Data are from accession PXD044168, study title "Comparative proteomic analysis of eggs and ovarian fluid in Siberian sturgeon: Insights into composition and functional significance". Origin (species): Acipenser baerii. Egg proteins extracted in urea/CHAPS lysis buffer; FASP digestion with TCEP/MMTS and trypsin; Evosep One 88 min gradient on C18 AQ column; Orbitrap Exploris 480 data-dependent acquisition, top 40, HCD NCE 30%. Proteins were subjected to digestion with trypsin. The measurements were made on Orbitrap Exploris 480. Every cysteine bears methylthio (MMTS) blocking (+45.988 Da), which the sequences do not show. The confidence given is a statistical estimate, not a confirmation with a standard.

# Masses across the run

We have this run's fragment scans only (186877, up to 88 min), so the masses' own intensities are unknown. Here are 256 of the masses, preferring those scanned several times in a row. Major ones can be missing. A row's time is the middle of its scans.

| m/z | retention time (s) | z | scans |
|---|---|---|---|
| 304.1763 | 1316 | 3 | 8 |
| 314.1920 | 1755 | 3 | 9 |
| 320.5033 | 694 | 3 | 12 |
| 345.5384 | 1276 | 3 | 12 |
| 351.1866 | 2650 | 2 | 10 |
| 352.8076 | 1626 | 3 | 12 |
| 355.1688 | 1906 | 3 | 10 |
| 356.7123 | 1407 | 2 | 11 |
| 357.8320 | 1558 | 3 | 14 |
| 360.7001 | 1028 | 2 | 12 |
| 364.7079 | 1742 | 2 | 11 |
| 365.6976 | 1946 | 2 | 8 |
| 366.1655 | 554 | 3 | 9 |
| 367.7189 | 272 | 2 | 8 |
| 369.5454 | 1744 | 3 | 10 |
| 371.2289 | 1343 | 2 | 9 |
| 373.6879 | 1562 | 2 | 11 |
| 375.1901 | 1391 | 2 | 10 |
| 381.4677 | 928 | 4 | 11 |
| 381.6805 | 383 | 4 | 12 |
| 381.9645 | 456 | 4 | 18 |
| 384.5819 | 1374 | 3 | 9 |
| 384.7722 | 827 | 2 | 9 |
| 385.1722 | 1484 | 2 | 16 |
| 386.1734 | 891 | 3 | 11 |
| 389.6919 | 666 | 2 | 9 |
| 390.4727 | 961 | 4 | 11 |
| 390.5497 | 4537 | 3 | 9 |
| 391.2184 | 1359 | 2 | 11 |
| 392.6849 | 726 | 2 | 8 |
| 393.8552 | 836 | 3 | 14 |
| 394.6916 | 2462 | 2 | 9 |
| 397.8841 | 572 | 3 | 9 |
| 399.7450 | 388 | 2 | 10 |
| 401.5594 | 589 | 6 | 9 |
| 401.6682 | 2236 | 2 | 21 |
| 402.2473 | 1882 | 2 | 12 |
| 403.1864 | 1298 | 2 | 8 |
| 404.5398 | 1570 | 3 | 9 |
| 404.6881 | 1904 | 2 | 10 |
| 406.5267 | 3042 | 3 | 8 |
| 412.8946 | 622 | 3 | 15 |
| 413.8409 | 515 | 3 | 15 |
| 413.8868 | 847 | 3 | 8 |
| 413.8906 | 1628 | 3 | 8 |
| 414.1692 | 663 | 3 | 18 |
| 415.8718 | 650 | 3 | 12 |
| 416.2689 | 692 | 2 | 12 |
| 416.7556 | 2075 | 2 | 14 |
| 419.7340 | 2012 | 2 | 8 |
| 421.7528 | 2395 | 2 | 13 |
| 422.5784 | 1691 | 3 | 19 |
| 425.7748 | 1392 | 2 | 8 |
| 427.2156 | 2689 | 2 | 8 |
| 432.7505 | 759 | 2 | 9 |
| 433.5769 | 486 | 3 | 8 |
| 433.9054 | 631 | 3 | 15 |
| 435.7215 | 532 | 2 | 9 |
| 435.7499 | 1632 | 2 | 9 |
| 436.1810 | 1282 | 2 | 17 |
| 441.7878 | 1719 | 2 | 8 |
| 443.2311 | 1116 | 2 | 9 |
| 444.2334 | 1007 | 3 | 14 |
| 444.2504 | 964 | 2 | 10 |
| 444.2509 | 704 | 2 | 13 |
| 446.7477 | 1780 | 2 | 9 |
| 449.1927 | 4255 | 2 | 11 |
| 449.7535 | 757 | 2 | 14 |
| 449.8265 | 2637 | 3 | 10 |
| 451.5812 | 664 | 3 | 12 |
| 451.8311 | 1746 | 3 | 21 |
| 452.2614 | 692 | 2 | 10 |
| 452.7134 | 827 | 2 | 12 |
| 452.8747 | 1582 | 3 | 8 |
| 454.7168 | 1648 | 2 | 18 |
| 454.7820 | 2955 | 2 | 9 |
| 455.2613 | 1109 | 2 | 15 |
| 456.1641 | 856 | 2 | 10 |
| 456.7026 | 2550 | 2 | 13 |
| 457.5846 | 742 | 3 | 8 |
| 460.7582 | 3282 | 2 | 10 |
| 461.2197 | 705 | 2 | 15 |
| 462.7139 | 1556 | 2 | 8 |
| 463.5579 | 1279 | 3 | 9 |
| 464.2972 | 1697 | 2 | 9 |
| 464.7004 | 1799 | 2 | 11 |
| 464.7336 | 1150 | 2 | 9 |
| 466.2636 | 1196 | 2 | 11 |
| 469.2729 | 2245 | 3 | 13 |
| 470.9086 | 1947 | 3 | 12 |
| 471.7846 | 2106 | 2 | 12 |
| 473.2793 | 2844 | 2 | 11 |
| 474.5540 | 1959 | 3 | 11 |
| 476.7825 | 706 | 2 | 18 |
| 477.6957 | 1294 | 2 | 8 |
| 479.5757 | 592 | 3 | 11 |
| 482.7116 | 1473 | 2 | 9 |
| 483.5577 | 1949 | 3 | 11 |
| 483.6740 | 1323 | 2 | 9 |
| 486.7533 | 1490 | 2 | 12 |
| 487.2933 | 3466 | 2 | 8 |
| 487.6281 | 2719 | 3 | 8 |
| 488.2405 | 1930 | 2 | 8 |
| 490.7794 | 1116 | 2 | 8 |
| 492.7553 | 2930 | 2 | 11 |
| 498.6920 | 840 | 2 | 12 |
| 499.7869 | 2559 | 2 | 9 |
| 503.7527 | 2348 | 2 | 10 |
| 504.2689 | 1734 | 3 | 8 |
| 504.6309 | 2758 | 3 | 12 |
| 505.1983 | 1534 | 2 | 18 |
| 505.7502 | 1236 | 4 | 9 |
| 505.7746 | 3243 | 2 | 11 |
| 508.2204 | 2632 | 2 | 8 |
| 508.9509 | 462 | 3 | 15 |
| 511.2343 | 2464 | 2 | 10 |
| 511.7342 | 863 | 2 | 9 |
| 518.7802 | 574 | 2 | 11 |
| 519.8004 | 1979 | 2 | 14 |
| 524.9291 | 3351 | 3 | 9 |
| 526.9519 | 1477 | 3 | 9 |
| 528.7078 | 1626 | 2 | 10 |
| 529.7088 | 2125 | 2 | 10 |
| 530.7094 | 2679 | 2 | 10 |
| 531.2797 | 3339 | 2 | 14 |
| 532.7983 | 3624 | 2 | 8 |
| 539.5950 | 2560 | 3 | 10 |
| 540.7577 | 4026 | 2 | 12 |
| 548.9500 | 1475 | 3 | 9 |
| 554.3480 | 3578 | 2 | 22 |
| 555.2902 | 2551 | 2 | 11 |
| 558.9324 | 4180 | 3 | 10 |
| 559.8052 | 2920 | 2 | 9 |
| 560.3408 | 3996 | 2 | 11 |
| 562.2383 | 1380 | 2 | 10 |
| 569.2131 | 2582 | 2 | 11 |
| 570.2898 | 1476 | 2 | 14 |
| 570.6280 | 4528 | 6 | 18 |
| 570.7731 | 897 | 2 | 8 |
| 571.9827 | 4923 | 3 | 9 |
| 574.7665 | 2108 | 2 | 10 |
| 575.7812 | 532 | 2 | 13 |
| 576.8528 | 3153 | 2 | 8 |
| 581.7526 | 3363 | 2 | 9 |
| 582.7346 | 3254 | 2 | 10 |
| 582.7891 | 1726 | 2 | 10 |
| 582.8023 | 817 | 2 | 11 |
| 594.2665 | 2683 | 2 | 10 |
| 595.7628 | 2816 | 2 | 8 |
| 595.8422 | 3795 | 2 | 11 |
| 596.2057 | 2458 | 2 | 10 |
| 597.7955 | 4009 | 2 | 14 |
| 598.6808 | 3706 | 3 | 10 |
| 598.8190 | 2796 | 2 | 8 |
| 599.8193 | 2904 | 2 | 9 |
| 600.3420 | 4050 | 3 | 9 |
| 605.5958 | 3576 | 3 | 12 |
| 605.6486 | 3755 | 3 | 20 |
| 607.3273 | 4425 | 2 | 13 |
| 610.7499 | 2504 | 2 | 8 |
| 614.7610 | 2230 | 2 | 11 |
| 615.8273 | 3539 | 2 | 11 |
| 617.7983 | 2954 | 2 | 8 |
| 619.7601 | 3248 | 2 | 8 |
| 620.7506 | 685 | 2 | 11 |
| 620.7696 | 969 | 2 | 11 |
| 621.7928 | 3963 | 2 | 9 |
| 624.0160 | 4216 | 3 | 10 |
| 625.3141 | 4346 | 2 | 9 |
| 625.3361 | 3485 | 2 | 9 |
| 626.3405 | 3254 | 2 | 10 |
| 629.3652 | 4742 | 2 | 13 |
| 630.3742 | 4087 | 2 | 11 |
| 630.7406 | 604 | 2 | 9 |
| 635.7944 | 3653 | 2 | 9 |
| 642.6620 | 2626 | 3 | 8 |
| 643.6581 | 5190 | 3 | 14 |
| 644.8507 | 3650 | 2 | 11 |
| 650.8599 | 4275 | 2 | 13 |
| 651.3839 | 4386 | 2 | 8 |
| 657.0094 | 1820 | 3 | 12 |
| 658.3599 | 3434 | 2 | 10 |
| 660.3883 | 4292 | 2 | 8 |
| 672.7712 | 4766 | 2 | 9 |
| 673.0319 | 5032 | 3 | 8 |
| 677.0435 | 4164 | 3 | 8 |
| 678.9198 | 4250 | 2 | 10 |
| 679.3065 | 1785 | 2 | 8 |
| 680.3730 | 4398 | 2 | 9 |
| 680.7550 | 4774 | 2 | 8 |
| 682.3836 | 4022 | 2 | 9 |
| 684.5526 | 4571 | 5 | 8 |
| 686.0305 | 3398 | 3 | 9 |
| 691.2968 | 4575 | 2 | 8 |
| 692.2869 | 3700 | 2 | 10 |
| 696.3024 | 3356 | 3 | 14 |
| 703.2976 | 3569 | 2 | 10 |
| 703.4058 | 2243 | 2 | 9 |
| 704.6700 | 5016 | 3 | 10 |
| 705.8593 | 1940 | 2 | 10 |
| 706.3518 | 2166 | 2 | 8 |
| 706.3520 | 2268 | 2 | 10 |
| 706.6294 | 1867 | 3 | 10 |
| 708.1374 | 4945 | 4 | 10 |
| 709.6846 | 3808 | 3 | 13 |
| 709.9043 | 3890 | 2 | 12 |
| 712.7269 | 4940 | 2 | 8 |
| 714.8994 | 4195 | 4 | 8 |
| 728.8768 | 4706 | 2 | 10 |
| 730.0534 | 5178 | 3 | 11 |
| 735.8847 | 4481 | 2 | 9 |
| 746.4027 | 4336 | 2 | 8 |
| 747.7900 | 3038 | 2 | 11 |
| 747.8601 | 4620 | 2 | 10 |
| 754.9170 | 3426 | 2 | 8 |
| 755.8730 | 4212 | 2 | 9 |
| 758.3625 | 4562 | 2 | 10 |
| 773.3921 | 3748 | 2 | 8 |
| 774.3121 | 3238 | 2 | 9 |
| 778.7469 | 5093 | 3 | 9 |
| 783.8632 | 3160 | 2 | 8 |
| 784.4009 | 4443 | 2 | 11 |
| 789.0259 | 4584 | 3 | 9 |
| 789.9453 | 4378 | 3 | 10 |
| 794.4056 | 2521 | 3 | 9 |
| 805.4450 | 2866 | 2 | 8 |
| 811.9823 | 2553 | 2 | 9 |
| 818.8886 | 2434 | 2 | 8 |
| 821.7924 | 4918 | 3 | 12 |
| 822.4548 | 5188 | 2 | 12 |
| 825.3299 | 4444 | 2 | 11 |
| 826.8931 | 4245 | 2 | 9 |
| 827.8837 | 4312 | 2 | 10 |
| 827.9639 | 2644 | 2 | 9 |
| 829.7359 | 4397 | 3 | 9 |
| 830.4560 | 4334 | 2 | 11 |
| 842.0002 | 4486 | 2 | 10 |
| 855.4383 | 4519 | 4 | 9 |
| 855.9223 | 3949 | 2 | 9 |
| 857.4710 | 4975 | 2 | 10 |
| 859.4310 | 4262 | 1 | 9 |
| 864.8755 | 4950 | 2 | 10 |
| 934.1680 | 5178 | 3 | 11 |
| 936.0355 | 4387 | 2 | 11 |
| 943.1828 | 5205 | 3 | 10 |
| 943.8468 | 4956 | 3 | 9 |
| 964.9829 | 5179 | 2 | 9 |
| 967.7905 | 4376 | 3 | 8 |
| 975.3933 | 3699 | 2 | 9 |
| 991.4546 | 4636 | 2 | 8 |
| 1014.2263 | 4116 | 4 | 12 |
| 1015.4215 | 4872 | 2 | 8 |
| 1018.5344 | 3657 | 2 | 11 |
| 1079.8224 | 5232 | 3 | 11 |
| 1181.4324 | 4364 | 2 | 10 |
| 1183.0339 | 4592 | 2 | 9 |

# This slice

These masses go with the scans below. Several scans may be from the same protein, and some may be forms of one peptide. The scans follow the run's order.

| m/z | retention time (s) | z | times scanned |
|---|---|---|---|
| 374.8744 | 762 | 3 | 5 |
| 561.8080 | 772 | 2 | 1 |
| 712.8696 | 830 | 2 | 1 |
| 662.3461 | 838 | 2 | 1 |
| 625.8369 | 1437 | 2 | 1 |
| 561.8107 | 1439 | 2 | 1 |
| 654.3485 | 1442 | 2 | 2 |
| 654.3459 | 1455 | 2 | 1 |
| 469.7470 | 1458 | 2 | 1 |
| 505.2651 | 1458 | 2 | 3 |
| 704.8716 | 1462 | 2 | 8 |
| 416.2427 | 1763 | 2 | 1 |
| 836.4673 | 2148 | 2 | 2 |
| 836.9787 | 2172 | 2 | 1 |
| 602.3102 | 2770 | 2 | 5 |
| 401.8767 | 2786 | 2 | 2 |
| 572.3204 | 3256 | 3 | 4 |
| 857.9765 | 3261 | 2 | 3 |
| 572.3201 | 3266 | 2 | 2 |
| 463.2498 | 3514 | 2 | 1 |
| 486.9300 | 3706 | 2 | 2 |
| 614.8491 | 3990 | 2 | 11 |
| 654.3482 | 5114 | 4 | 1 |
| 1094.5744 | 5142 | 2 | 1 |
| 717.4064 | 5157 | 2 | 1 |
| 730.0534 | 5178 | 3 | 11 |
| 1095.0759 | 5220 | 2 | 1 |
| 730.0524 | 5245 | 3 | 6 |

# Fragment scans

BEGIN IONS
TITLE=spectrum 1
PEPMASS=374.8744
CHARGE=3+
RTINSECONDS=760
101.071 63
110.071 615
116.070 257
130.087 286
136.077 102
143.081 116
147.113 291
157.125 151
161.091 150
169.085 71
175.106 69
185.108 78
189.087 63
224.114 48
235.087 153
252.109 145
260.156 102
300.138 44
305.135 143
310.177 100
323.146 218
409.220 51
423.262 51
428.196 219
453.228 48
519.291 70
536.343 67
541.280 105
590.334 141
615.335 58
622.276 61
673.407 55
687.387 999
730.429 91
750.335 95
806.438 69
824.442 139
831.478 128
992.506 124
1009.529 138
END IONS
Matched peaks:
immonium Q: 101.071
immonium H: 110.071
y1-17: 130.087
y1: 147.113
internal-NH-28: 224.114
internal-NH: 252.109
y4(2+): 260.156
internal-PAM: 300.138
internal-ANH: 323.146
internal-PAMQ: 428.196
y4: 519.291
internal-PAMQI: 541.280
y5: 590.334
y6: 687.387
y7: 824.442
y9-17: 992.506
y9: 1009.529
Peptide: LANHPAMQIK (almost certain)
Source protein: Vitellogenin (EOD39_12989, A0A662YPP2, Acipenser ruthenus)

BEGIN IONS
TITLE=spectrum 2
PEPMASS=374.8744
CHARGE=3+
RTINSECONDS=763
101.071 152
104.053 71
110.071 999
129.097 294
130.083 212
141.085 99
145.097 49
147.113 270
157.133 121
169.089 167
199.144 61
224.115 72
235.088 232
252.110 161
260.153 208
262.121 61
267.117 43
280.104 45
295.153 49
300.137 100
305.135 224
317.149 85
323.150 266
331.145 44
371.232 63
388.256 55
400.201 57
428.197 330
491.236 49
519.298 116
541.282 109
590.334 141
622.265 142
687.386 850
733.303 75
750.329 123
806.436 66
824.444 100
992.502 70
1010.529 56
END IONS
The same precursor as scan 1 and at about the same time. Shared peaks include that scan's y1, y4, y4(2+), y5, y6 and y7.
Matched peaks:
immonium Q: 101.071
immonium M: 104.053
immonium H: 110.071
y1: 147.113
a2: 157.133
internal-NH-28: 224.115
internal-NH: 252.110
y4(2+): 260.153
internal-PAM: 300.137
internal-AMQ: 331.145
y3-17: 371.232
y3: 388.256
internal-PAMQ: 428.197
y4: 519.298
internal-PAMQI: 541.282
y5: 590.334
y6: 687.386
y7: 824.444
y9-17: 992.502
Peptide: LANHPAMQIK (almost certain)
Source protein: Vitellogenin (EOD39_12989, A0A662YPP2, Acipenser ruthenus)

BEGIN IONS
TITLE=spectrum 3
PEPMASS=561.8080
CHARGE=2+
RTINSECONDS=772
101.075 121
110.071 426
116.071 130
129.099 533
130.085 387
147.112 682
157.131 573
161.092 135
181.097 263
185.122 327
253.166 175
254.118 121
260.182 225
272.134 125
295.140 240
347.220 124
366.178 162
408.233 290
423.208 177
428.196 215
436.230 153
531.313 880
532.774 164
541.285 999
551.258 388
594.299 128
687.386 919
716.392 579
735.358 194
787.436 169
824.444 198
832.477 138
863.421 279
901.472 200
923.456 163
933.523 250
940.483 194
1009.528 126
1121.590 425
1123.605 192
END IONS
Same neutral mass as scan 1, in a different charge state and at about the same time. The peaks in common include that scan's y1, y6, y7 and y9.
Matched peaks:
immonium H: 110.071
y1-17: 130.085
y1: 147.112
a2: 157.131
a4: 408.233
b8-18(2+): 423.208
internal-PAMQ: 428.196
b4: 436.230
y6: 687.386
b7: 735.358
y7: 824.444
b8: 863.421
y9: 1009.528
Peptide: LANHPAMQIK (almost certain)
Source protein: Vitellogenin (EOD39_12989, A0A662YPP2, Acipenser ruthenus)

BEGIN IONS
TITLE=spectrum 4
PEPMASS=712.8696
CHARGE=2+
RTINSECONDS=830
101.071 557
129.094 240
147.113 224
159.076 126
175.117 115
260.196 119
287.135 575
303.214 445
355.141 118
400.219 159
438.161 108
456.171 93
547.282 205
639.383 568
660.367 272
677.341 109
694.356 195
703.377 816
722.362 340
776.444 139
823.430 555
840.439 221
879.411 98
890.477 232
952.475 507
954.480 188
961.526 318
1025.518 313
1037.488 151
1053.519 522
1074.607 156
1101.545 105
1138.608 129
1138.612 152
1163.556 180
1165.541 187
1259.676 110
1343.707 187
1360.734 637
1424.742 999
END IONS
Relative to scan 3, the neutral mass is about 302.12 Da heavier. Recurring here: that scan's y1. Moved by the same mass: that scan's b7 to 1037.488 (b10 here), b8 to 1165.541 (b11 here).
Matched peaks:
immonium Q: 101.071
y1: 147.113
b2: 159.076
y2: 260.196
b3: 287.135
b4: 400.219
y6-64: 639.383
y6: 703.377
b7: 722.362
y7-64: 776.444
y7: 840.439
y8: 954.480
y9-64: 961.526
y9: 1025.518
b10: 1037.488
y10-64: 1074.607
b11-64: 1101.545
y10: 1138.608
b11: 1165.541
Peptide: TGQLANHPAM[Oxidation]QIK (almost certain)
Source protein: Vitellogenin (EOD39_12989, A0A662YPP2, Acipenser ruthenus)

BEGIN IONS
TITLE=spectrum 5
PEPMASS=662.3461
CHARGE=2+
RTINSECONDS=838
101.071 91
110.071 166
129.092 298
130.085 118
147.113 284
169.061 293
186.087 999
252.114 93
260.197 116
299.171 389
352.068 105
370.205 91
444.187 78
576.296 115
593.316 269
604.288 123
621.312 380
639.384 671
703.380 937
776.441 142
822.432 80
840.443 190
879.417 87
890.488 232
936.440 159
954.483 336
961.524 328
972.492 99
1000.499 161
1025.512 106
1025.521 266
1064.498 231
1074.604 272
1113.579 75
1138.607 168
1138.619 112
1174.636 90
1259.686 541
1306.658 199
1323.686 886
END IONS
Against scan 4, the neutral mass is about 101.05 Da lighter. Shared peaks include scan 4's y1, y2, y6, y7, y8, y9 and y10. Shifted by that mass: scan 4's b3 to 186.087 (b2 here), b4 to 299.171 (b3 here), b7 to 621.312 (b6 here), b10 to 936.440 (b9 here), b11 to 1064.498 (b10 here).
Matched peaks:
immonium Q: 101.071
immonium H: 110.071
y1-17: 130.085
y1: 147.113
b2-17: 169.061
b2: 186.087
y2: 260.197
b3: 299.171
b4: 370.205
a6: 593.316
b6-17: 604.288
b6: 621.312
y6-64: 639.384
y6: 703.380
y7-64: 776.441
y7: 840.443
y8-64: 890.488
b9: 936.440
y8: 954.483
y9-64: 961.524
b10-64: 1000.499
y9: 1025.521
b10: 1064.498
y10-64: 1074.604
b11-64: 1113.579
y10: 1138.607
prec: 1323.686
Peptide: GQLANHPAM[Oxidation]QIK (almost certain)
Source protein: Vitellogenin (EOD39_12989, A0A662YPP2, Acipenser ruthenus)

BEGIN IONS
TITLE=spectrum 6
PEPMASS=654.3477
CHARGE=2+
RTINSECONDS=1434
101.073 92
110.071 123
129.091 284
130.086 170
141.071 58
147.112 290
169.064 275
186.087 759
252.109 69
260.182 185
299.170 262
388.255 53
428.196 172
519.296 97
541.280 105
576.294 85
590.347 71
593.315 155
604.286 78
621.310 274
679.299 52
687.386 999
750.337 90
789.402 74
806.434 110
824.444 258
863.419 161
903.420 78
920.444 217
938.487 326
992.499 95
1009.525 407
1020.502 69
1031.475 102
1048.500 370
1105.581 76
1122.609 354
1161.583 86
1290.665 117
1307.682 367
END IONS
Relative to scan 5, the neutral mass is about 16.00 Da lighter. Recurring here: scan 5's b2, b3, b6 and y1. Shifted by that mass: that scan's b9 to 920.444, b10 to 1048.500, y6 to 687.386, y7 to 824.444, y8 to 938.487.
Matched peaks:
immonium H: 110.071
y1-17: 130.086
y1: 147.112
b2: 186.087
internal-NH: 252.109
b3: 299.170
y3: 388.255
internal-PAMQ: 428.196
y4: 519.296
internal-PAMQI: 541.280
a6: 593.315
b6-17: 604.286
b6: 621.310
y6: 687.386
b8: 789.402
y7: 824.444
b9-17: 903.420
b9: 920.444
y8: 938.487
y9-17: 992.499
y9: 1009.525
a10: 1020.502
b10-17: 1031.475
b10: 1048.500
y10-17: 1105.581
y10: 1122.609
b11: 1161.583
prec: 1307.682
Peptide: GQLANHPAMQIK (almost certain)
Source protein: Vitellogenin (EOD39_12989, A0A662YPP2, Acipenser ruthenus)

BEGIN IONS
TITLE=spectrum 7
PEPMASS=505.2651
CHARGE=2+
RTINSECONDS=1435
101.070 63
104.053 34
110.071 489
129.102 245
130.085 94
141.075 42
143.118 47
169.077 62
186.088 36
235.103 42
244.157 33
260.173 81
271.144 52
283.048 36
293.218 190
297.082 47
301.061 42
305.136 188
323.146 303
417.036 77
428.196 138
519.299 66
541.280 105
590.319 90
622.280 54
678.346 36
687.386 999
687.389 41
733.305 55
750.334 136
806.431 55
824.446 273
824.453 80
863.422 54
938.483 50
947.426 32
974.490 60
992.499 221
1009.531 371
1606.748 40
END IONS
Relative to scan 1, the neutral mass is about 113.09 Da lighter. The peaks in common include that scan's y4, y6 and y7.
Matched peaks:
immonium Q: 101.070
immonium M: 104.053
immonium H: 110.071
y1-18: 129.102
y1-17: 130.085
b2: 186.088
b3-18: 305.136
b3: 323.146
internal-PAMQ: 428.196
y4: 519.299
internal-PAMQI: 541.280
b6: 622.280
y6: 687.386
b7-17: 733.305
b7: 750.334
y7: 824.446
b8: 863.422
y8: 938.483
prec: 1009.531
Peptide: ANHPAMQIK (almost certain)
Source protein: Vitellogenin (EOD39_12989, A0A662YPP2, Acipenser ruthenus)

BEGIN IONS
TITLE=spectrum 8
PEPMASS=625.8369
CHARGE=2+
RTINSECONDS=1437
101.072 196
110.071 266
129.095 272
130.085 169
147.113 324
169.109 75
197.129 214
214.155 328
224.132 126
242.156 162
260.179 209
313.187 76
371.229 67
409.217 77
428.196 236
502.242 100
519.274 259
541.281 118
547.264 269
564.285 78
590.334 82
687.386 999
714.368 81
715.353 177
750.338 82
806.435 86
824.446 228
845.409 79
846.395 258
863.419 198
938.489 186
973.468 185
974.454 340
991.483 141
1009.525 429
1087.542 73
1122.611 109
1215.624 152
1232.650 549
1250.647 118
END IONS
Against scan 6, this peptide measures about 57.02 Da lighter. Recurring here: scan 6's y1, y6, y7, y8, y9 and y10. Shifted by that mass: that scan's b6 to 564.285 (b5 here), b9 to 863.419 (b8 here), b10 to 991.483 (b9 here).
Matched peaks:
a1: 101.072
immonium H: 110.071
y1-17: 130.085
y1: 147.113
a2: 214.155
b3: 313.187
y3-17: 371.229
b4-18: 409.217
internal-PAMQ: 428.196
internal-PAMQI: 541.281
b5-17: 547.264
b5: 564.285
y5: 590.334
y6: 687.386
b7-18: 714.368
b7-17: 715.353
y7: 824.446
b8-18: 845.409
b8-17: 846.395
b8: 863.419
y8: 938.489
b9-18: 973.468
b9-17: 974.454
b9: 991.483
y9: 1009.525
b10-17: 1087.542
y10: 1122.611
Peptide: QLANHPAMQIK (almost certain)
Source protein: Vitellogenin (EOD39_12989, A0A662YPP2, Acipenser ruthenus)

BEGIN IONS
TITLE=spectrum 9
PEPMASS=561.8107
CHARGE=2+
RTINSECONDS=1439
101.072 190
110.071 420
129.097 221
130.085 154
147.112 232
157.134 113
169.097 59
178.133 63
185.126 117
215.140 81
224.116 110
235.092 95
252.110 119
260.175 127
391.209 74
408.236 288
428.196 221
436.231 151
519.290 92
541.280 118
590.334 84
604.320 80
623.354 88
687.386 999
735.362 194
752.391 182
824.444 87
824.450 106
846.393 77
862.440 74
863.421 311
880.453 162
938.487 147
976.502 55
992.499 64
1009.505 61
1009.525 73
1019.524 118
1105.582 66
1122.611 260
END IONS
Same precursor as scan 3, but 11 min later. The peaks in common include that scan's b4, b7, b8, y1, y6, y7 and y9.
Matched peaks:
immonium Q: 101.072
immonium H: 110.071
y1-17: 130.085
y1: 147.112
a2: 157.134
internal-PA: 169.097
b2: 185.126
internal-NH-28: 224.116
internal-NH: 252.110
a4: 408.236
internal-PAMQ: 428.196
b4: 436.231
y4: 519.290
internal-PAMQI: 541.280
y5: 590.334
b6: 604.320
y6: 687.386
b7: 735.362
y7: 824.444
b8-17: 846.393
b8: 863.421
y8: 938.487
b9: 976.502
y9-17: 992.499
y9: 1009.525
prec: 1122.611
Peptide: LANHPAMQIK (almost certain)
Source protein: Vitellogenin (EOD39_12989, A0A662YPP2, Acipenser ruthenus)

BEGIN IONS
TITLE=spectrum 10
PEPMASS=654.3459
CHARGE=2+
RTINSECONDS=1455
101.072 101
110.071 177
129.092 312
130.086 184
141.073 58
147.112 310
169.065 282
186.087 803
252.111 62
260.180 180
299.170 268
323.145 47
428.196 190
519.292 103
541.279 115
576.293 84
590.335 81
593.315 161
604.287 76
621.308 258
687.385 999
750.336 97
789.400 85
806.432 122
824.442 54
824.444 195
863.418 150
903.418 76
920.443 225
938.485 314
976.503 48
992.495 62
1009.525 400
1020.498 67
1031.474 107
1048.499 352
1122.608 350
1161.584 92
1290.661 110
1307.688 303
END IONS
The same precursor as scan 6 and at about the same time. Recurring here: that scan's b11, y1, y4, y6, y7, y8, y9 and y10.
Matched peaks:
immonium Q: 101.072
immonium H: 110.071
y1-17: 130.086
y1: 147.112
b2: 186.087
internal-NH: 252.111
b3: 299.170
internal-ANH: 323.145
internal-PAMQ: 428.196
y4: 519.292
internal-PAMQI: 541.279
y5: 590.335
a6: 593.315
b6-17: 604.287
b6: 621.308
y6: 687.385
b8: 789.400
y7: 824.444
b9-17: 903.418
b9: 920.443
y8: 938.485
y9-17: 992.495
y9: 1009.525
a10: 1020.498
b10-17: 1031.474
b10: 1048.499
y10: 1122.608
b11: 1161.584
prec: 1307.688
Peptide: GQLANHPAMQIK (almost certain)
Source protein: Vitellogenin (EOD39_12989, A0A662YPP2, Acipenser ruthenus)

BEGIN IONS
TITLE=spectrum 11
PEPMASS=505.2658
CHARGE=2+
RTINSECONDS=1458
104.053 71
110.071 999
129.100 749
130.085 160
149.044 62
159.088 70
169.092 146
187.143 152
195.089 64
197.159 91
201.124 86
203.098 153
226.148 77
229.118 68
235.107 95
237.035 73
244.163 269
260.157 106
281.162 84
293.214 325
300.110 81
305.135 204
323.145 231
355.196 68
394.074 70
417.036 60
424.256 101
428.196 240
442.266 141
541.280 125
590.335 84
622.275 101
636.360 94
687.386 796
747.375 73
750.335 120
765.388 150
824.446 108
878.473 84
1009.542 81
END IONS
The same precursor as scan 7 and at about the same time. Recurring here: that scan's b3, b6, b7, y6 and y7.
Matched peaks:
immonium M: 104.053
immonium H: 110.071
y1-17: 130.085
y4(2+): 260.157
b3-18: 305.135
b3: 323.145
internal-PAMQ: 428.196
internal-PAMQI: 541.280
y5: 590.335
b6: 622.275
y6: 687.386
b7: 750.335
y7: 824.446
Peptide: ANHPAMQIK (almost certain)
Source protein: Vitellogenin (EOD39_12989, A0A662YPP2, Acipenser ruthenus)

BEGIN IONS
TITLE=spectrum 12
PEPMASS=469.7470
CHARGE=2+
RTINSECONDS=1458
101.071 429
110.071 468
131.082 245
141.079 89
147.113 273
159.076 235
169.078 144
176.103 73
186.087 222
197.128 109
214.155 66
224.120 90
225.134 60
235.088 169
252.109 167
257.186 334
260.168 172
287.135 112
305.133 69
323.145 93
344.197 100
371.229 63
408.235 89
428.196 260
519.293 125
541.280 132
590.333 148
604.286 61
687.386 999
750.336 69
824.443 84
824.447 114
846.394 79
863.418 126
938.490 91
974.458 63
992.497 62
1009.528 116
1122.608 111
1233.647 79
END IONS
Against scan 7, this peptide measures about 71.04 Da lighter. Shared peaks include scan 7's y4, y6 and y7. Shifted by that mass: scan 7's b3 to 252.109 (b2 here).
Matched peaks:
immonium Q: 101.071
immonium H: 110.071
y1: 147.113
b2: 252.109
y6(2+): 344.197
y3-17: 371.229
internal-PAMQ: 428.196
y4: 519.293
internal-PAMQI: 541.280
y5: 590.333
y6: 687.386
y7: 824.443
prec: 938.490
Peptide: NHPAMQIK (almost certain)
Source protein: Vitellogenin (EOD39_12989, A0A662YPP2, Acipenser ruthenus)

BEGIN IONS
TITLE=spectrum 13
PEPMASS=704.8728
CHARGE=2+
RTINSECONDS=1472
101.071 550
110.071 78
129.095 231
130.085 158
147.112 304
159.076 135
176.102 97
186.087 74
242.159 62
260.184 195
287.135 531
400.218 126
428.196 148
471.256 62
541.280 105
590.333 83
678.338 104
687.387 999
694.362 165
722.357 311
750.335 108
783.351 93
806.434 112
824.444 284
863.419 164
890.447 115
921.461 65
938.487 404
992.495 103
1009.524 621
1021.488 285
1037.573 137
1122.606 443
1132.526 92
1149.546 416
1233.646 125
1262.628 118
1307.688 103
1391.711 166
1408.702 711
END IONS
Relative to scan 4, this peptide measures about 15.99 Da lighter. Recurring here: that scan's b2, b3, b4, b7 and y1. Shifted by that mass: that scan's b10 to 1021.488, b11 to 1149.546, y6 to 687.387, y7 to 824.444, y8 to 938.487.
Matched peaks:
immonium Q: 101.071
immonium H: 110.071
y1-17: 130.085
y1: 147.112
b2: 159.076
internal-GQ: 186.087
b3: 287.135
b4: 400.218
internal-PAMQ: 428.196
b5: 471.256
internal-PAMQI: 541.280
y5: 590.333
y6: 687.387
a7: 694.362
b7: 722.357
y7: 824.444
b9: 890.447
y8-17: 921.461
y8: 938.487
y9-17: 992.495
y9: 1009.524
b10: 1021.488
y10: 1122.606
b11-17: 1132.526
b11: 1149.546
y11-17: 1233.646
b12: 1262.628
y12: 1307.688
Peptide: TGQLANHPAMQIK (almost certain)
Source protein: Vitellogenin (EOD39_12989, A0A662YPP2, Acipenser ruthenus)

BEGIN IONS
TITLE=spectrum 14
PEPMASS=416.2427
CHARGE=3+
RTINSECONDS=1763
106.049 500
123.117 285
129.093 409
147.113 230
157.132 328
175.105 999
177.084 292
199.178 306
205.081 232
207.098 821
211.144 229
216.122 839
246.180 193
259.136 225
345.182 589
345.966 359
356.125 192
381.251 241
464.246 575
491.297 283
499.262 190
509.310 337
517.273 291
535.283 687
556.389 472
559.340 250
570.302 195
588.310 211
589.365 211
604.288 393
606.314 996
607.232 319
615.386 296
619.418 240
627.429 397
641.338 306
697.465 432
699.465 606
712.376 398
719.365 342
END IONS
Matched peaks:
y2-17: 259.136
y3-18: 345.182
y4: 464.246
b5-18: 509.310
y5-18: 517.273
y5: 535.283
y11(2+): 559.340
y6-18: 588.310
y6: 606.314
Peptide: QIAITLAATSTR with an M+1 precursor (more likely than not)
Source protein: Vitellogenin (EOD39_12989, A0A662YPP2, Acipenser ruthenus), if the peptide is right

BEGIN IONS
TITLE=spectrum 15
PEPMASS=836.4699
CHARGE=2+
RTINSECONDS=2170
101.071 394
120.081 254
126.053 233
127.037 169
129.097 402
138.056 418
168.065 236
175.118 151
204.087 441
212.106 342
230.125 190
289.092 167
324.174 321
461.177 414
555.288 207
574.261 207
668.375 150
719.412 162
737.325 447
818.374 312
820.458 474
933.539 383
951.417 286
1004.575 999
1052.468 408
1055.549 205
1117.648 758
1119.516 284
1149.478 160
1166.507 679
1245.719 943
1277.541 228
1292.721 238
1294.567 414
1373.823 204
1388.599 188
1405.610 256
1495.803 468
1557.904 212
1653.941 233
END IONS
Matched peaks:
immonium Q: 101.071
y1: 175.118
b2: 212.106
b5: 555.288
b6: 668.375
y7: 719.412
y8: 820.458
y9: 933.539
y10: 1004.575
y11: 1117.648
y12: 1245.719
b13-17: 1292.721
y13: 1373.823
y15: 1557.904
Peptide: NPSKQIAITLAATSTR (almost certain)
Source protein: Vitellogenin (EOD39_12989, A0A662YPP2, Acipenser ruthenus)

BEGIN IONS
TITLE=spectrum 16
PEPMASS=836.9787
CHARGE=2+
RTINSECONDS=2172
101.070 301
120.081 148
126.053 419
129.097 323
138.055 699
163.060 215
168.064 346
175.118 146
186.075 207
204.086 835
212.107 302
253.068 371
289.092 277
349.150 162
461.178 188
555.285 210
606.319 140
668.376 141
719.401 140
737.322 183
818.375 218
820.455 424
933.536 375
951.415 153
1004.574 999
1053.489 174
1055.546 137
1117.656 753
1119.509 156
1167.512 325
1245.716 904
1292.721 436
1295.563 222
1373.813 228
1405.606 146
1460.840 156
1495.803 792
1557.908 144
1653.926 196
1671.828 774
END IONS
Matched peaks:
immonium Q: 101.070
y1: 175.118
b2: 212.107
b5: 555.285
y6: 606.319
b6: 668.376
y7: 719.401
y8: 820.455
y9: 933.536
y10: 1004.574
y11: 1117.656
y12: 1245.716
b13-17: 1292.721
y13: 1373.813
y14: 1460.840
y15: 1557.908
Peptide: NPSKQIAITLAATSTR with an M+1 precursor (almost certain)
Source protein: Vitellogenin (EOD39_12989, A0A662YPP2, Acipenser ruthenus)

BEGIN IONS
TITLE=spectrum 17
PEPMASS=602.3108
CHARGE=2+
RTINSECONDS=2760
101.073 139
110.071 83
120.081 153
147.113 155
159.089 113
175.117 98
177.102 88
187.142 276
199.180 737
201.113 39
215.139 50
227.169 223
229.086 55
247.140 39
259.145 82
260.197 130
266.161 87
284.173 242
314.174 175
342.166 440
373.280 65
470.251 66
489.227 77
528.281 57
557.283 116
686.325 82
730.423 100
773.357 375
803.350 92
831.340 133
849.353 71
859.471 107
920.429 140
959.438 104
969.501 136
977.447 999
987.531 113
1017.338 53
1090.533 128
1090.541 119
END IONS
Matched peaks:
immonium H: 110.071
immonium F: 120.081
y1: 147.113
immonium W: 159.089
a2: 199.180
y2-18: 266.161
y2: 284.173
y3: 470.251
y8(2+): 489.227
y4: 557.283
y5: 686.325
y6: 773.357
y7: 920.429
y8-18: 959.438
y8: 977.447
y9: 1090.533
Peptide: LLGFSESWHK (almost certain)
Source protein: Vitellogenin (EOD39_12989, A0A662YPP2, Acipenser ruthenus)

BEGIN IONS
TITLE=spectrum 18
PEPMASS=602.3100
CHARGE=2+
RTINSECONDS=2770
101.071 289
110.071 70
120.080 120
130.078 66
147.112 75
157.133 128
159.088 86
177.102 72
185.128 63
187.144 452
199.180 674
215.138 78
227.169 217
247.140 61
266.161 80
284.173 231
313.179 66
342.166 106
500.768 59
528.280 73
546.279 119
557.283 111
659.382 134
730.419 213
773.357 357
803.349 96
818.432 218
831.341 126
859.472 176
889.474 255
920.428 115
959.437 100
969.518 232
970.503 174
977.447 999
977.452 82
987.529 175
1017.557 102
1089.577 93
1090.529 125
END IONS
Same precursor as scan 17 and at about the same time. Recurring here: scan 17's y1, y2, y4, y6, y7, y8 and y9.
Matched peaks:
immonium H: 110.071
immonium F: 120.080
y1: 147.112
a2: 199.180
y2-18: 266.161
y2: 284.173
y4: 557.283
y6: 773.357
y7: 920.428
y8-18: 959.437
y8: 977.447
y9: 1090.529
Peptide: LLGFSESWHK (almost certain)
Source protein: Vitellogenin (EOD39_12989, A0A662YPP2, Acipenser ruthenus)

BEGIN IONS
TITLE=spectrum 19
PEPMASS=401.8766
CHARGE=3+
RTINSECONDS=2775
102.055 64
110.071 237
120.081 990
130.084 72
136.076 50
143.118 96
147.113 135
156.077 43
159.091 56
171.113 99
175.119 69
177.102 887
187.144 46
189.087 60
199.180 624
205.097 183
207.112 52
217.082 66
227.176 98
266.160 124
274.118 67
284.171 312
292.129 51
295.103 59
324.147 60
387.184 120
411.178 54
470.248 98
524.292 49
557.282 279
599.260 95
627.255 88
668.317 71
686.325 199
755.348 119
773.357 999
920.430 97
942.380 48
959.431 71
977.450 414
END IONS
The same neutral mass as scan 17, at another charge and at about the same time. Recurring here: that scan's y1, y2, y3, y4, y5, y6, y7 and y8.
Matched peaks:
immonium E: 102.055
immonium H: 110.071
immonium F: 120.081
y1-17: 130.084
internal-LG-28: 143.118
y1: 147.113
immonium W: 159.091
internal-LG: 171.113
internal-GF-28: 177.102
internal-SE-28: 189.087
a2: 199.180
internal-GF: 205.097
internal-SE: 217.082
b2: 227.176
y2-18: 266.160
internal-SW: 274.118
y2: 284.171
internal-GFS: 292.129
internal-WH: 324.147
y6(2+): 387.184
internal-SWH: 411.178
y3: 470.248
y4: 557.282
y5-18: 668.317
y5: 686.325
y6-18: 755.348
y6: 773.357
y7: 920.430
y8-18: 959.431
y8: 977.450
Peptide: LLGFSESWHK (almost certain)
Source protein: Vitellogenin (EOD39_12989, A0A662YPP2, Acipenser ruthenus)

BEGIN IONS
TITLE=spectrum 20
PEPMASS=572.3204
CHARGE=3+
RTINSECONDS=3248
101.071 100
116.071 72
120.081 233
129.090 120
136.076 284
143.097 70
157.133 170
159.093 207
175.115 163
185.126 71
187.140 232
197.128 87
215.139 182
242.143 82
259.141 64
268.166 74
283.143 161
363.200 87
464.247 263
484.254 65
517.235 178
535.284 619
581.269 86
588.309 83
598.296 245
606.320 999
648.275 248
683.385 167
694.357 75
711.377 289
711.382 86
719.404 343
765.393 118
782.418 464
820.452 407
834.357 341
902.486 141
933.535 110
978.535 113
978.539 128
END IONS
Relative to scan 15, this peptide measures about 43.01 Da heavier. Recurring here: that scan's y7, y8 and y9. Moved by the same mass: scan 15's b5 to 598.296, b6 to 711.377.
Matched peaks:
immonium Q: 101.071
internal-IT-18: 197.128
internal-IT: 215.139
y2-17: 259.141
y3: 363.200
y4: 464.247
internal-PSK[Carbamyl]Q: 484.254
y5: 535.284
b5-17: 581.269
y6-18: 588.309
b5: 598.296
y6: 606.320
a6: 683.385
b6-17: 694.357
b6: 711.377
y7: 719.404
b7-17: 765.393
b7: 782.418
y8: 820.452
y9: 933.535
b9-18: 978.535
Peptide: NPSK[Carbamyl]QIAITLAATSTR (more likely than not)
Source protein: Vitellogenin (EOD39_12989, A0A662YPP2, Acipenser ruthenus), if the peptide is right

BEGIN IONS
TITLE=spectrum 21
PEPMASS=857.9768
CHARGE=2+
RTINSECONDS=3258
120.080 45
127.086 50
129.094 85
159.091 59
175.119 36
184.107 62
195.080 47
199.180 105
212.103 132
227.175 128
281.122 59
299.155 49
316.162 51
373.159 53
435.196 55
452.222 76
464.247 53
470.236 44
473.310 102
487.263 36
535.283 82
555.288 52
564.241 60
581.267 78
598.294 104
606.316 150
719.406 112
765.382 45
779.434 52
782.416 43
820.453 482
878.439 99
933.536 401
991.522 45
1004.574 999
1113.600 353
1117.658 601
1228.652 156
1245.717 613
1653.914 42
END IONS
Against scan 15, the neutral mass is about 43.01 Da heavier. The peaks in common include scan 15's b2, y1, y7, y8, y9, y10, y11 and y12. Moved by the same mass: scan 15's b5 to 598.294.
Matched peaks:
y1: 175.119
a2: 184.107
b2: 212.103
b3-18: 281.122
b4-18: 452.222
y4: 464.247
b4: 470.236
y5: 535.283
b5-17: 581.267
b5: 598.294
y6: 606.316
y7: 719.406
b7-17: 765.382
b7: 782.416
y8: 820.453
y9: 933.536
y10: 1004.574
y11: 1117.658
y12: 1245.717
Peptide: NPSK[Carbamyl]QIAITLAATSTR (highly likely)
Source protein: Vitellogenin (EOD39_12989, A0A662YPP2, Acipenser ruthenus)

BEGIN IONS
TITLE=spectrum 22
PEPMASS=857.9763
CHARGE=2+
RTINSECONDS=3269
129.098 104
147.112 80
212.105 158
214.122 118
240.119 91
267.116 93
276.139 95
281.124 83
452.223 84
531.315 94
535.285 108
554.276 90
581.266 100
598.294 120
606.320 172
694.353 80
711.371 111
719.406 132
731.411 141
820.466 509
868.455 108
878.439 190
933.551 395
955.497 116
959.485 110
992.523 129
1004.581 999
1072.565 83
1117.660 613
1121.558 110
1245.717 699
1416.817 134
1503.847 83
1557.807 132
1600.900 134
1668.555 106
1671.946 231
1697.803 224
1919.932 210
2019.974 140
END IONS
Same precursor as scan 21 and at about the same time. The peaks in common include scan 21's y5, y6, y7, y8, y9, y10, y11 and y12.
Matched peaks:
b2: 212.105
b3-18: 281.124
b4-18: 452.223
y5: 535.285
b5-17: 581.266
b5: 598.294
y6: 606.320
b6-17: 694.353
b6: 711.371
y7: 719.406
y8: 820.466
y9: 933.551
y10: 1004.581
y11: 1117.660
y12: 1245.717
y13: 1416.817
y14: 1503.847
y15: 1600.900
Peptide: NPSK[Carbamyl]QIAITLAATSTR (highly likely)
Source protein: Vitellogenin (EOD39_12989, A0A662YPP2, Acipenser ruthenus)

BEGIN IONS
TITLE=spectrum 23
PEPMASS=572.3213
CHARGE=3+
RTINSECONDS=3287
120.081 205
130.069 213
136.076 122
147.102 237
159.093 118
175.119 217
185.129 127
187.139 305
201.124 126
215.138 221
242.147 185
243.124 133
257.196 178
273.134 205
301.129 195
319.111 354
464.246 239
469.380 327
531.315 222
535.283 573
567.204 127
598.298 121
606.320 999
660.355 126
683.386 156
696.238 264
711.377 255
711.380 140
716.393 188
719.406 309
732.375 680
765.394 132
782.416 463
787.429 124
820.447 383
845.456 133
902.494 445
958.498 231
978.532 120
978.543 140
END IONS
The same neutral mass as scan 21, at another charge and at about the same time. Recurring here: scan 21's b5, b7, y1, y4, y5, y6, y7 and y8.
Matched peaks:
y1: 175.119
y4: 464.246
y5: 535.283
b5: 598.298
y6: 606.320
a6: 683.386
b6: 711.377
y7: 719.406
b7-17: 765.394
b7: 782.416
y8: 820.447
b9-18: 978.532
Peptide: NPSK[Carbamyl]QIAITLAATSTR (more likely than not)
Source protein: Vitellogenin (EOD39_12989, A0A662YPP2, Acipenser ruthenus), if the peptide is right

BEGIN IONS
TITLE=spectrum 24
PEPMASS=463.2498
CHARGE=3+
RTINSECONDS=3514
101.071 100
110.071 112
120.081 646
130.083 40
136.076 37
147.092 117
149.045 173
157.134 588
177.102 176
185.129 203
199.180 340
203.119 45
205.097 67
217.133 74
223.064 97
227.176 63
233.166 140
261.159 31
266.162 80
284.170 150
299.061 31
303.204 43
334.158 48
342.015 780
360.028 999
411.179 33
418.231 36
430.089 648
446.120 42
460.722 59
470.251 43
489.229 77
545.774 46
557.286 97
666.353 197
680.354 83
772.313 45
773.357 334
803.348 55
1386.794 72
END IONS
Relative to scan 19, the neutral mass is about 184.12 Da heavier. Shared peaks include scan 19's y2, y3, y4 and y6.
Matched peaks:
immonium H: 110.071
immonium F: 120.081
a2: 157.134
b2: 185.129
y2-18: 266.162
y2: 284.170
internal-SWH: 411.179
y7(2+): 460.722
y3: 470.251
y8(2+): 489.229
y9(2+): 545.774
y4: 557.286
y6: 773.357
Peptide: ALLLGFSESWHK (almost certain)
Source protein: Vitellogenin (EOD39_12989, A0A662YPP2, Acipenser ruthenus)

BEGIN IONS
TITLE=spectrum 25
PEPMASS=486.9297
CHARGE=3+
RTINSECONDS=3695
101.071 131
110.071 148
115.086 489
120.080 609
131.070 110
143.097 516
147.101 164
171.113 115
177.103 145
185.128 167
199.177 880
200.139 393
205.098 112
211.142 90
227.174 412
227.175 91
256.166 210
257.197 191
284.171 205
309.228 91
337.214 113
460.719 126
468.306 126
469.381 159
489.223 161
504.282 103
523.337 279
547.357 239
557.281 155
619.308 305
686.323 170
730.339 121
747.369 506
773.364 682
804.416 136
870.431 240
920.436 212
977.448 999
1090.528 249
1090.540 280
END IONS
Compared with scan 24, the neutral mass is about 71.04 Da heavier. Shared peaks include that scan's y2, y4, y6, y7(2+) and y8(2+). Moved by the same mass: that scan's b2 to 256.166 (b3 here).
Matched peaks:
immonium H: 110.071
a2: 115.086
immonium F: 120.080
internal-LG: 171.113
internal-GF-28: 177.103
internal-AL: 185.128
internal-GF: 205.098
internal-LL: 227.175
b3: 256.166
y2: 284.171
y7(2+): 460.719
y8(2+): 489.223
y4: 557.281
y5: 686.323
y6: 773.364
y7: 920.436
y8: 977.448
y9: 1090.528
Peptide: AALLLGFSESWHK (almost certain)
Source protein: Vitellogenin (EOD39_12989, A0A662YPP2, Acipenser ruthenus)

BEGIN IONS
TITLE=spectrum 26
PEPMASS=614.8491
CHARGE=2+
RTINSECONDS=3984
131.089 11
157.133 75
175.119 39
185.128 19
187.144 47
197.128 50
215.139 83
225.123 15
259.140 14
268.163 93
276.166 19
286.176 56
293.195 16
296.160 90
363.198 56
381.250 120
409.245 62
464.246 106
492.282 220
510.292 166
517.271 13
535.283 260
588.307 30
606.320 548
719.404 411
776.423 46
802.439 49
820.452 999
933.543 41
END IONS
Compared with scan 15, the neutral mass is about 443.24 Da lighter. Shared peaks include scan 15's y1, y7, y8 and y9.
Matched peaks:
internal-IA-28: 157.133
y1: 175.119
internal-IA: 185.128
internal-IT-28: 187.144
a2: 197.128
internal-IT: 215.139
b2: 225.123
y2-17: 259.140
a3: 268.163
y2: 276.166
internal-AIT: 286.176
b3: 296.160
y3: 363.198
a4: 381.250
b4: 409.245
y4: 464.246
b5-18: 492.282
b5: 510.292
y5-18: 517.271
y5: 535.283
y6-18: 588.307
y6: 606.320
y7: 719.404
y8-18: 802.439
y8: 820.452
y9: 933.543
Peptide: [Gln->pyro-Glu]-QIAITLAATSTR (almost certain)
Source protein: Vitellogenin (EOD39_12989, A0A662YPP2, Acipenser ruthenus)

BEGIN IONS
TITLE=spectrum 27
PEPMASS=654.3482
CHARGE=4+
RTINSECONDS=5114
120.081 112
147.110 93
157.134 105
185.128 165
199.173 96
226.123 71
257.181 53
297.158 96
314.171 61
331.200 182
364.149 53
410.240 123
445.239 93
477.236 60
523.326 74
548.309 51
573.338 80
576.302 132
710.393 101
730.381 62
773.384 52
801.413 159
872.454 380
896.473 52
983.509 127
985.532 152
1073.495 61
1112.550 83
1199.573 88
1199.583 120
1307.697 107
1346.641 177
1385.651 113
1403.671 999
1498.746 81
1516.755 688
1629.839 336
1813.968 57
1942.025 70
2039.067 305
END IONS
Matched peaks:
immonium F: 120.081
a2: 157.134
b2: 185.128
internal-PGAA: 297.158
b3: 314.171
y3: 331.200
internal-AEY: 364.149
internal-PGAAL: 410.240
y4: 445.239
b4: 477.236
internal-PGAALL: 523.326
a5: 548.309
y5: 573.338
b5: 576.302
y6: 710.393
b7: 730.381
b8: 801.413
b9: 872.454
y7: 896.473
y8: 983.509
b10: 985.532
y9: 1112.550
y10: 1199.583
y11: 1346.641
y12-18: 1385.651
y12: 1403.671
y13-18: 1498.746
y13: 1516.755
y14: 1629.839
y16: 1813.968
y18: 1942.025
y19: 2039.067
Peptide: LAEYVPGAALLLGFSESWHKNPSK (almost certain)
Source protein: Vitellogenin (EOD39_12989, A0A662YPP2, Acipenser ruthenus)

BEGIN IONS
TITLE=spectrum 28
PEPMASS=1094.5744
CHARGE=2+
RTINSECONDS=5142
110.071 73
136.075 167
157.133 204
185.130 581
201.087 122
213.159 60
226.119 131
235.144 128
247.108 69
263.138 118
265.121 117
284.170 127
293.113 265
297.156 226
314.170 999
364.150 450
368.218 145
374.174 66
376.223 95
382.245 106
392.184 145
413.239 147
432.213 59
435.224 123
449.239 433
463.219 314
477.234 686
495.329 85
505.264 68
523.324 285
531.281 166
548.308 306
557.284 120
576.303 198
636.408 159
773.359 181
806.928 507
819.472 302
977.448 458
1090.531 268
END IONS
Against scan 27, the neutral mass is about 426.23 Da lighter. Recurring here: that scan's b2, b3, b4 and b5. Moved by the same mass: scan 27's y6 to 284.170 (y2 here), y8 to 557.284 (y4 here), y10 to 773.359 (y6 here), y12 to 977.448 (y8 here), y13 to 1090.531 (y9 here).
Matched peaks:
immonium H: 110.071
immonium Y: 136.075
a2: 157.133
b2: 185.130
internal-AE: 201.087
internal-PGA: 226.119
internal-YV-28: 235.144
internal-YV: 263.138
internal-EY-28: 265.121
y2: 284.170
internal-EY: 293.113
internal-PGAA: 297.156
b3: 314.170
internal-AEY: 364.150
internal-EYV-18: 374.174
internal-EYV: 392.184
a4: 449.239
internal-AEYV: 463.219
b4: 477.234
internal-PGAALL: 523.324
a5: 548.308
y4: 557.284
b5: 576.303
y6: 773.359
y15(2+): 806.928
y8: 977.448
y9: 1090.531
Peptide: LAEYVPGAALLLGFSESWHK (highly likely)
Source protein: Vitellogenin (EOD39_12989, A0A662YPP2, Acipenser ruthenus)

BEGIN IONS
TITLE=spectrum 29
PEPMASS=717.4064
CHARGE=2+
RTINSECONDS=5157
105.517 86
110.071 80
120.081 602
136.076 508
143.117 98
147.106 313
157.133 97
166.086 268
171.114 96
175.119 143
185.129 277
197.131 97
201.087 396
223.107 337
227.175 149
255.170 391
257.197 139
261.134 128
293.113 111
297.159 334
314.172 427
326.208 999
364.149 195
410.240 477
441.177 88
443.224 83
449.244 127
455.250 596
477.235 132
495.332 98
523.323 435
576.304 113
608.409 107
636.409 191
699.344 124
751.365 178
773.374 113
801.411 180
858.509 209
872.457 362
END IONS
Against scan 28, this peptide measures about 754.34 Da lighter. Shared peaks include scan 28's b2, b3, b4 and b5. Shifted by that mass: scan 28's y8 to 223.107 (y2 here).
Matched peaks:
immonium F: 120.081
immonium Y: 136.076
a2: 157.133
y1: 166.086
b2: 185.129
y2: 223.107
b3: 314.172
internal-AEY: 364.149
internal-PGAAL: 410.240
b4: 477.235
internal-PGAALL: 523.323
b5: 576.304
b8: 801.411
y9: 858.509
b9: 872.457
Peptide: LAEYVPGAALLLGF (almost certain)
Source protein: Vitellogenin (EOD39_12989, A0A662YPP2, Acipenser ruthenus)

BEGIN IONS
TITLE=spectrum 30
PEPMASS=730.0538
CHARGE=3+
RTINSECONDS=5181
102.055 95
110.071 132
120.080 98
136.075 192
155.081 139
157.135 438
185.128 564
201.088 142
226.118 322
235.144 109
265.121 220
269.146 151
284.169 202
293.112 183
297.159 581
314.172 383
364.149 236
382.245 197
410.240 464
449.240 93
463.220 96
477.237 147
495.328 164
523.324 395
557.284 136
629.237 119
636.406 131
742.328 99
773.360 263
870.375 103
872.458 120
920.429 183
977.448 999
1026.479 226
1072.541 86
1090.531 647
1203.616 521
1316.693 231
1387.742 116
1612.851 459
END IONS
The same neutral mass as scan 28, in a different charge state. Recurring here: that scan's b2, b3, b4, y2, y4, y6, y8 and y9.
Matched peaks:
immonium E: 102.055
immonium H: 110.071
immonium F: 120.080
immonium Y: 136.075
internal-PG: 155.081
a2: 157.135
b2: 185.128
internal-AE: 201.088
internal-PGA: 226.118
internal-EY-28: 265.121
y2: 284.169
internal-EY: 293.112
internal-PGAA: 297.159
b3: 314.172
internal-AEY: 364.149
internal-PGAAL: 410.240
a4: 449.240
internal-AEYV: 463.220
b4: 477.237
internal-PGAALL: 523.324
y4: 557.284
y6: 773.360
b9: 872.458
y7: 920.429
y8: 977.448
y9: 1090.531
y10: 1203.616
y11: 1316.693
y12: 1387.742
y15: 1612.851
Peptide: LAEYVPGAALLLGFSESWHK (almost certain)
Source protein: Vitellogenin (EOD39_12989, A0A662YPP2, Acipenser ruthenus)

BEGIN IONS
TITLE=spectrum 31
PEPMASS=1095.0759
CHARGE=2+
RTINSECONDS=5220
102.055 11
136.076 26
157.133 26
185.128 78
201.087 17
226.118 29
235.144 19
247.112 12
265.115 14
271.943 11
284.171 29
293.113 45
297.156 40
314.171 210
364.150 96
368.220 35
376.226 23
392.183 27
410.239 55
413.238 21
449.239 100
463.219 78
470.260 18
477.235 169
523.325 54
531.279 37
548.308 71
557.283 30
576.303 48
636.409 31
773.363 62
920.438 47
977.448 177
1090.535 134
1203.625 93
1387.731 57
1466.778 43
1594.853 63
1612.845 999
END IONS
Matched peaks:
immonium E: 102.055
immonium Y: 136.076
a2: 157.133
b2: 185.128
internal-AE: 201.087
internal-PGA: 226.118
y2: 284.171
internal-EY: 293.113
internal-PGAA: 297.156
b3: 314.171
internal-AEY: 364.150
internal-EYV: 392.183
internal-PGAAL: 410.239
a4: 449.239
internal-AEYV: 463.219
y3: 470.260
b4: 477.235
internal-PGAALL: 523.325
a5: 548.308
y4: 557.283
b5: 576.303
y6: 773.363
y7: 920.438
y8: 977.448
y9: 1090.535
y10: 1203.625
y12: 1387.731
y15-18: 1594.853
y15: 1612.845
Peptide: LAEYVPGAALLLGFSESWHK with an M+1 precursor (almost certain)
Source protein: Vitellogenin (EOD39_12989, A0A662YPP2, Acipenser ruthenus)

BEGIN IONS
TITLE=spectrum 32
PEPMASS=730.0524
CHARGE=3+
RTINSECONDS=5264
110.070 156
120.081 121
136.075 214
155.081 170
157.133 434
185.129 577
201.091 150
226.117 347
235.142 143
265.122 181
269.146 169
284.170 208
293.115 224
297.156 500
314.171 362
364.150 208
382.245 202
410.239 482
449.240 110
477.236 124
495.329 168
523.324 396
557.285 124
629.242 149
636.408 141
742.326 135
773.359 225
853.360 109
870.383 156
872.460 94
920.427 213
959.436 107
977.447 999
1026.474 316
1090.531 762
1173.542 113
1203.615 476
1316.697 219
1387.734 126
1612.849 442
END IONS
The same neutral mass as scan 28, in a different charge state, but 2 min later. Shared peaks include scan 28's b2, b3, b4, y2, y4, y6, y8 and y9.
Matched peaks:
immonium H: 110.070
immonium F: 120.081
immonium Y: 136.075
internal-PG: 155.081
a2: 157.133
b2: 185.129
internal-PGA: 226.117
y2: 284.170
internal-EY: 293.115
internal-PGAA: 297.156
b3: 314.171
internal-AEY: 364.150
internal-PGAAL: 410.239
a4: 449.240
b4: 477.236
internal-PGAALL: 523.324
y4: 557.285
y6: 773.359
b9: 872.460
y7: 920.427
y8-18: 959.436
y8: 977.447
y9: 1090.531
y10: 1203.615
y11: 1316.697
y12: 1387.734
y15: 1612.849
Peptide: LAEYVPGAALLLGFSESWHK (almost certain)
Source protein: Vitellogenin (EOD39_12989, A0A662YPP2, Acipenser ruthenus)

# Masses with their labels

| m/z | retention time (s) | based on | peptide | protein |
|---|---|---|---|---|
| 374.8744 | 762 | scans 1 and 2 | LANHPAMQIK | Vitellogenin (A0A662YPP2) |
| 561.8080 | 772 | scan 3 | LANHPAMQIK | Vitellogenin (A0A662YPP2) |
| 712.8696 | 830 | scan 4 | TGQLANHPAM[Oxidation]QIK | Vitellogenin (A0A662YPP2) |
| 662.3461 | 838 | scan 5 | GQLANHPAM[Oxidation]QIK | Vitellogenin (A0A662YPP2) |
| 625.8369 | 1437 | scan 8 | QLANHPAMQIK | Vitellogenin (A0A662YPP2) |
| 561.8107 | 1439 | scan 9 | LANHPAMQIK | Vitellogenin (A0A662YPP2) |
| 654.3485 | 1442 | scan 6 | GQLANHPAMQIK | Vitellogenin (A0A662YPP2) |
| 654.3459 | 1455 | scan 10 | GQLANHPAMQIK | Vitellogenin (A0A662YPP2) |
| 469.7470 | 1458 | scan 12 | NHPAMQIK | Vitellogenin (A0A662YPP2) |
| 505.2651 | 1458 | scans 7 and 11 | ANHPAMQIK | Vitellogenin (A0A662YPP2) |
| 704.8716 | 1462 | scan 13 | TGQLANHPAMQIK | Vitellogenin (A0A662YPP2) |
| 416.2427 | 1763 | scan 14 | QIAITLAATSTR with an M+1 precursor (uncertain) | Vitellogenin (A0A662YPP2), if the peptide is right |
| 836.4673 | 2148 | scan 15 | NPSKQIAITLAATSTR | Vitellogenin (A0A662YPP2) |
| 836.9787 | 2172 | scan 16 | NPSKQIAITLAATSTR with an M+1 precursor | Vitellogenin (A0A662YPP2) |
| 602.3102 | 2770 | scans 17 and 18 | LLGFSESWHK | Vitellogenin (A0A662YPP2) |
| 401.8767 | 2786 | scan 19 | LLGFSESWHK | Vitellogenin (A0A662YPP2) |
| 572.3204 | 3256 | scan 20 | NPSK[Carbamyl]QIAITLAATSTR (uncertain) | Vitellogenin (A0A662YPP2), if the peptide is right |
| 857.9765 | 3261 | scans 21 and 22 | NPSK[Carbamyl]QIAITLAATSTR | Vitellogenin (A0A662YPP2) |
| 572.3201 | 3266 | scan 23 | NPSK[Carbamyl]QIAITLAATSTR (uncertain) | Vitellogenin (A0A662YPP2), if the peptide is right |
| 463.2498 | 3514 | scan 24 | ALLLGFSESWHK | Vitellogenin (A0A662YPP2) |
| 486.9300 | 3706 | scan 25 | AALLLGFSESWHK | Vitellogenin (A0A662YPP2) |
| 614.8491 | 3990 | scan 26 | [Gln->pyro-Glu]-QIAITLAATSTR | Vitellogenin (A0A662YPP2) |
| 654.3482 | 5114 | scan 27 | LAEYVPGAALLLGFSESWHKNPSK | Vitellogenin (A0A662YPP2) |
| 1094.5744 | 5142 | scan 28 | LAEYVPGAALLLGFSESWHK | Vitellogenin (A0A662YPP2) |
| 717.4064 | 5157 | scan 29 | LAEYVPGAALLLGF | Vitellogenin (A0A662YPP2) |
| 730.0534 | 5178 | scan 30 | LAEYVPGAALLLGFSESWHK | Vitellogenin (A0A662YPP2) |
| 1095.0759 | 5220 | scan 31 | LAEYVPGAALLLGFSESWHK with an M+1 precursor | Vitellogenin (A0A662YPP2) |
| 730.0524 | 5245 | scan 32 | LAEYVPGAALLLGFSESWHK | Vitellogenin (A0A662YPP2) |

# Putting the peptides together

- Scans 1, 2, 3, 4, 5, 6, 7, 8, 9, 10, 11, 12, 13, 15, 16, 17, 18, 19, 21, 22, 24, 25, 26, 27, 28, 29, 30, 31 and 32: 14 peptides of Vitellogenin (EOD39_12989, A0A662YPP2, Acipenser ruthenus). These scans cover residues 1246-1258 and 1275-1310 of its 1635 residues. Scans 14, 20 and 23 may belong here too.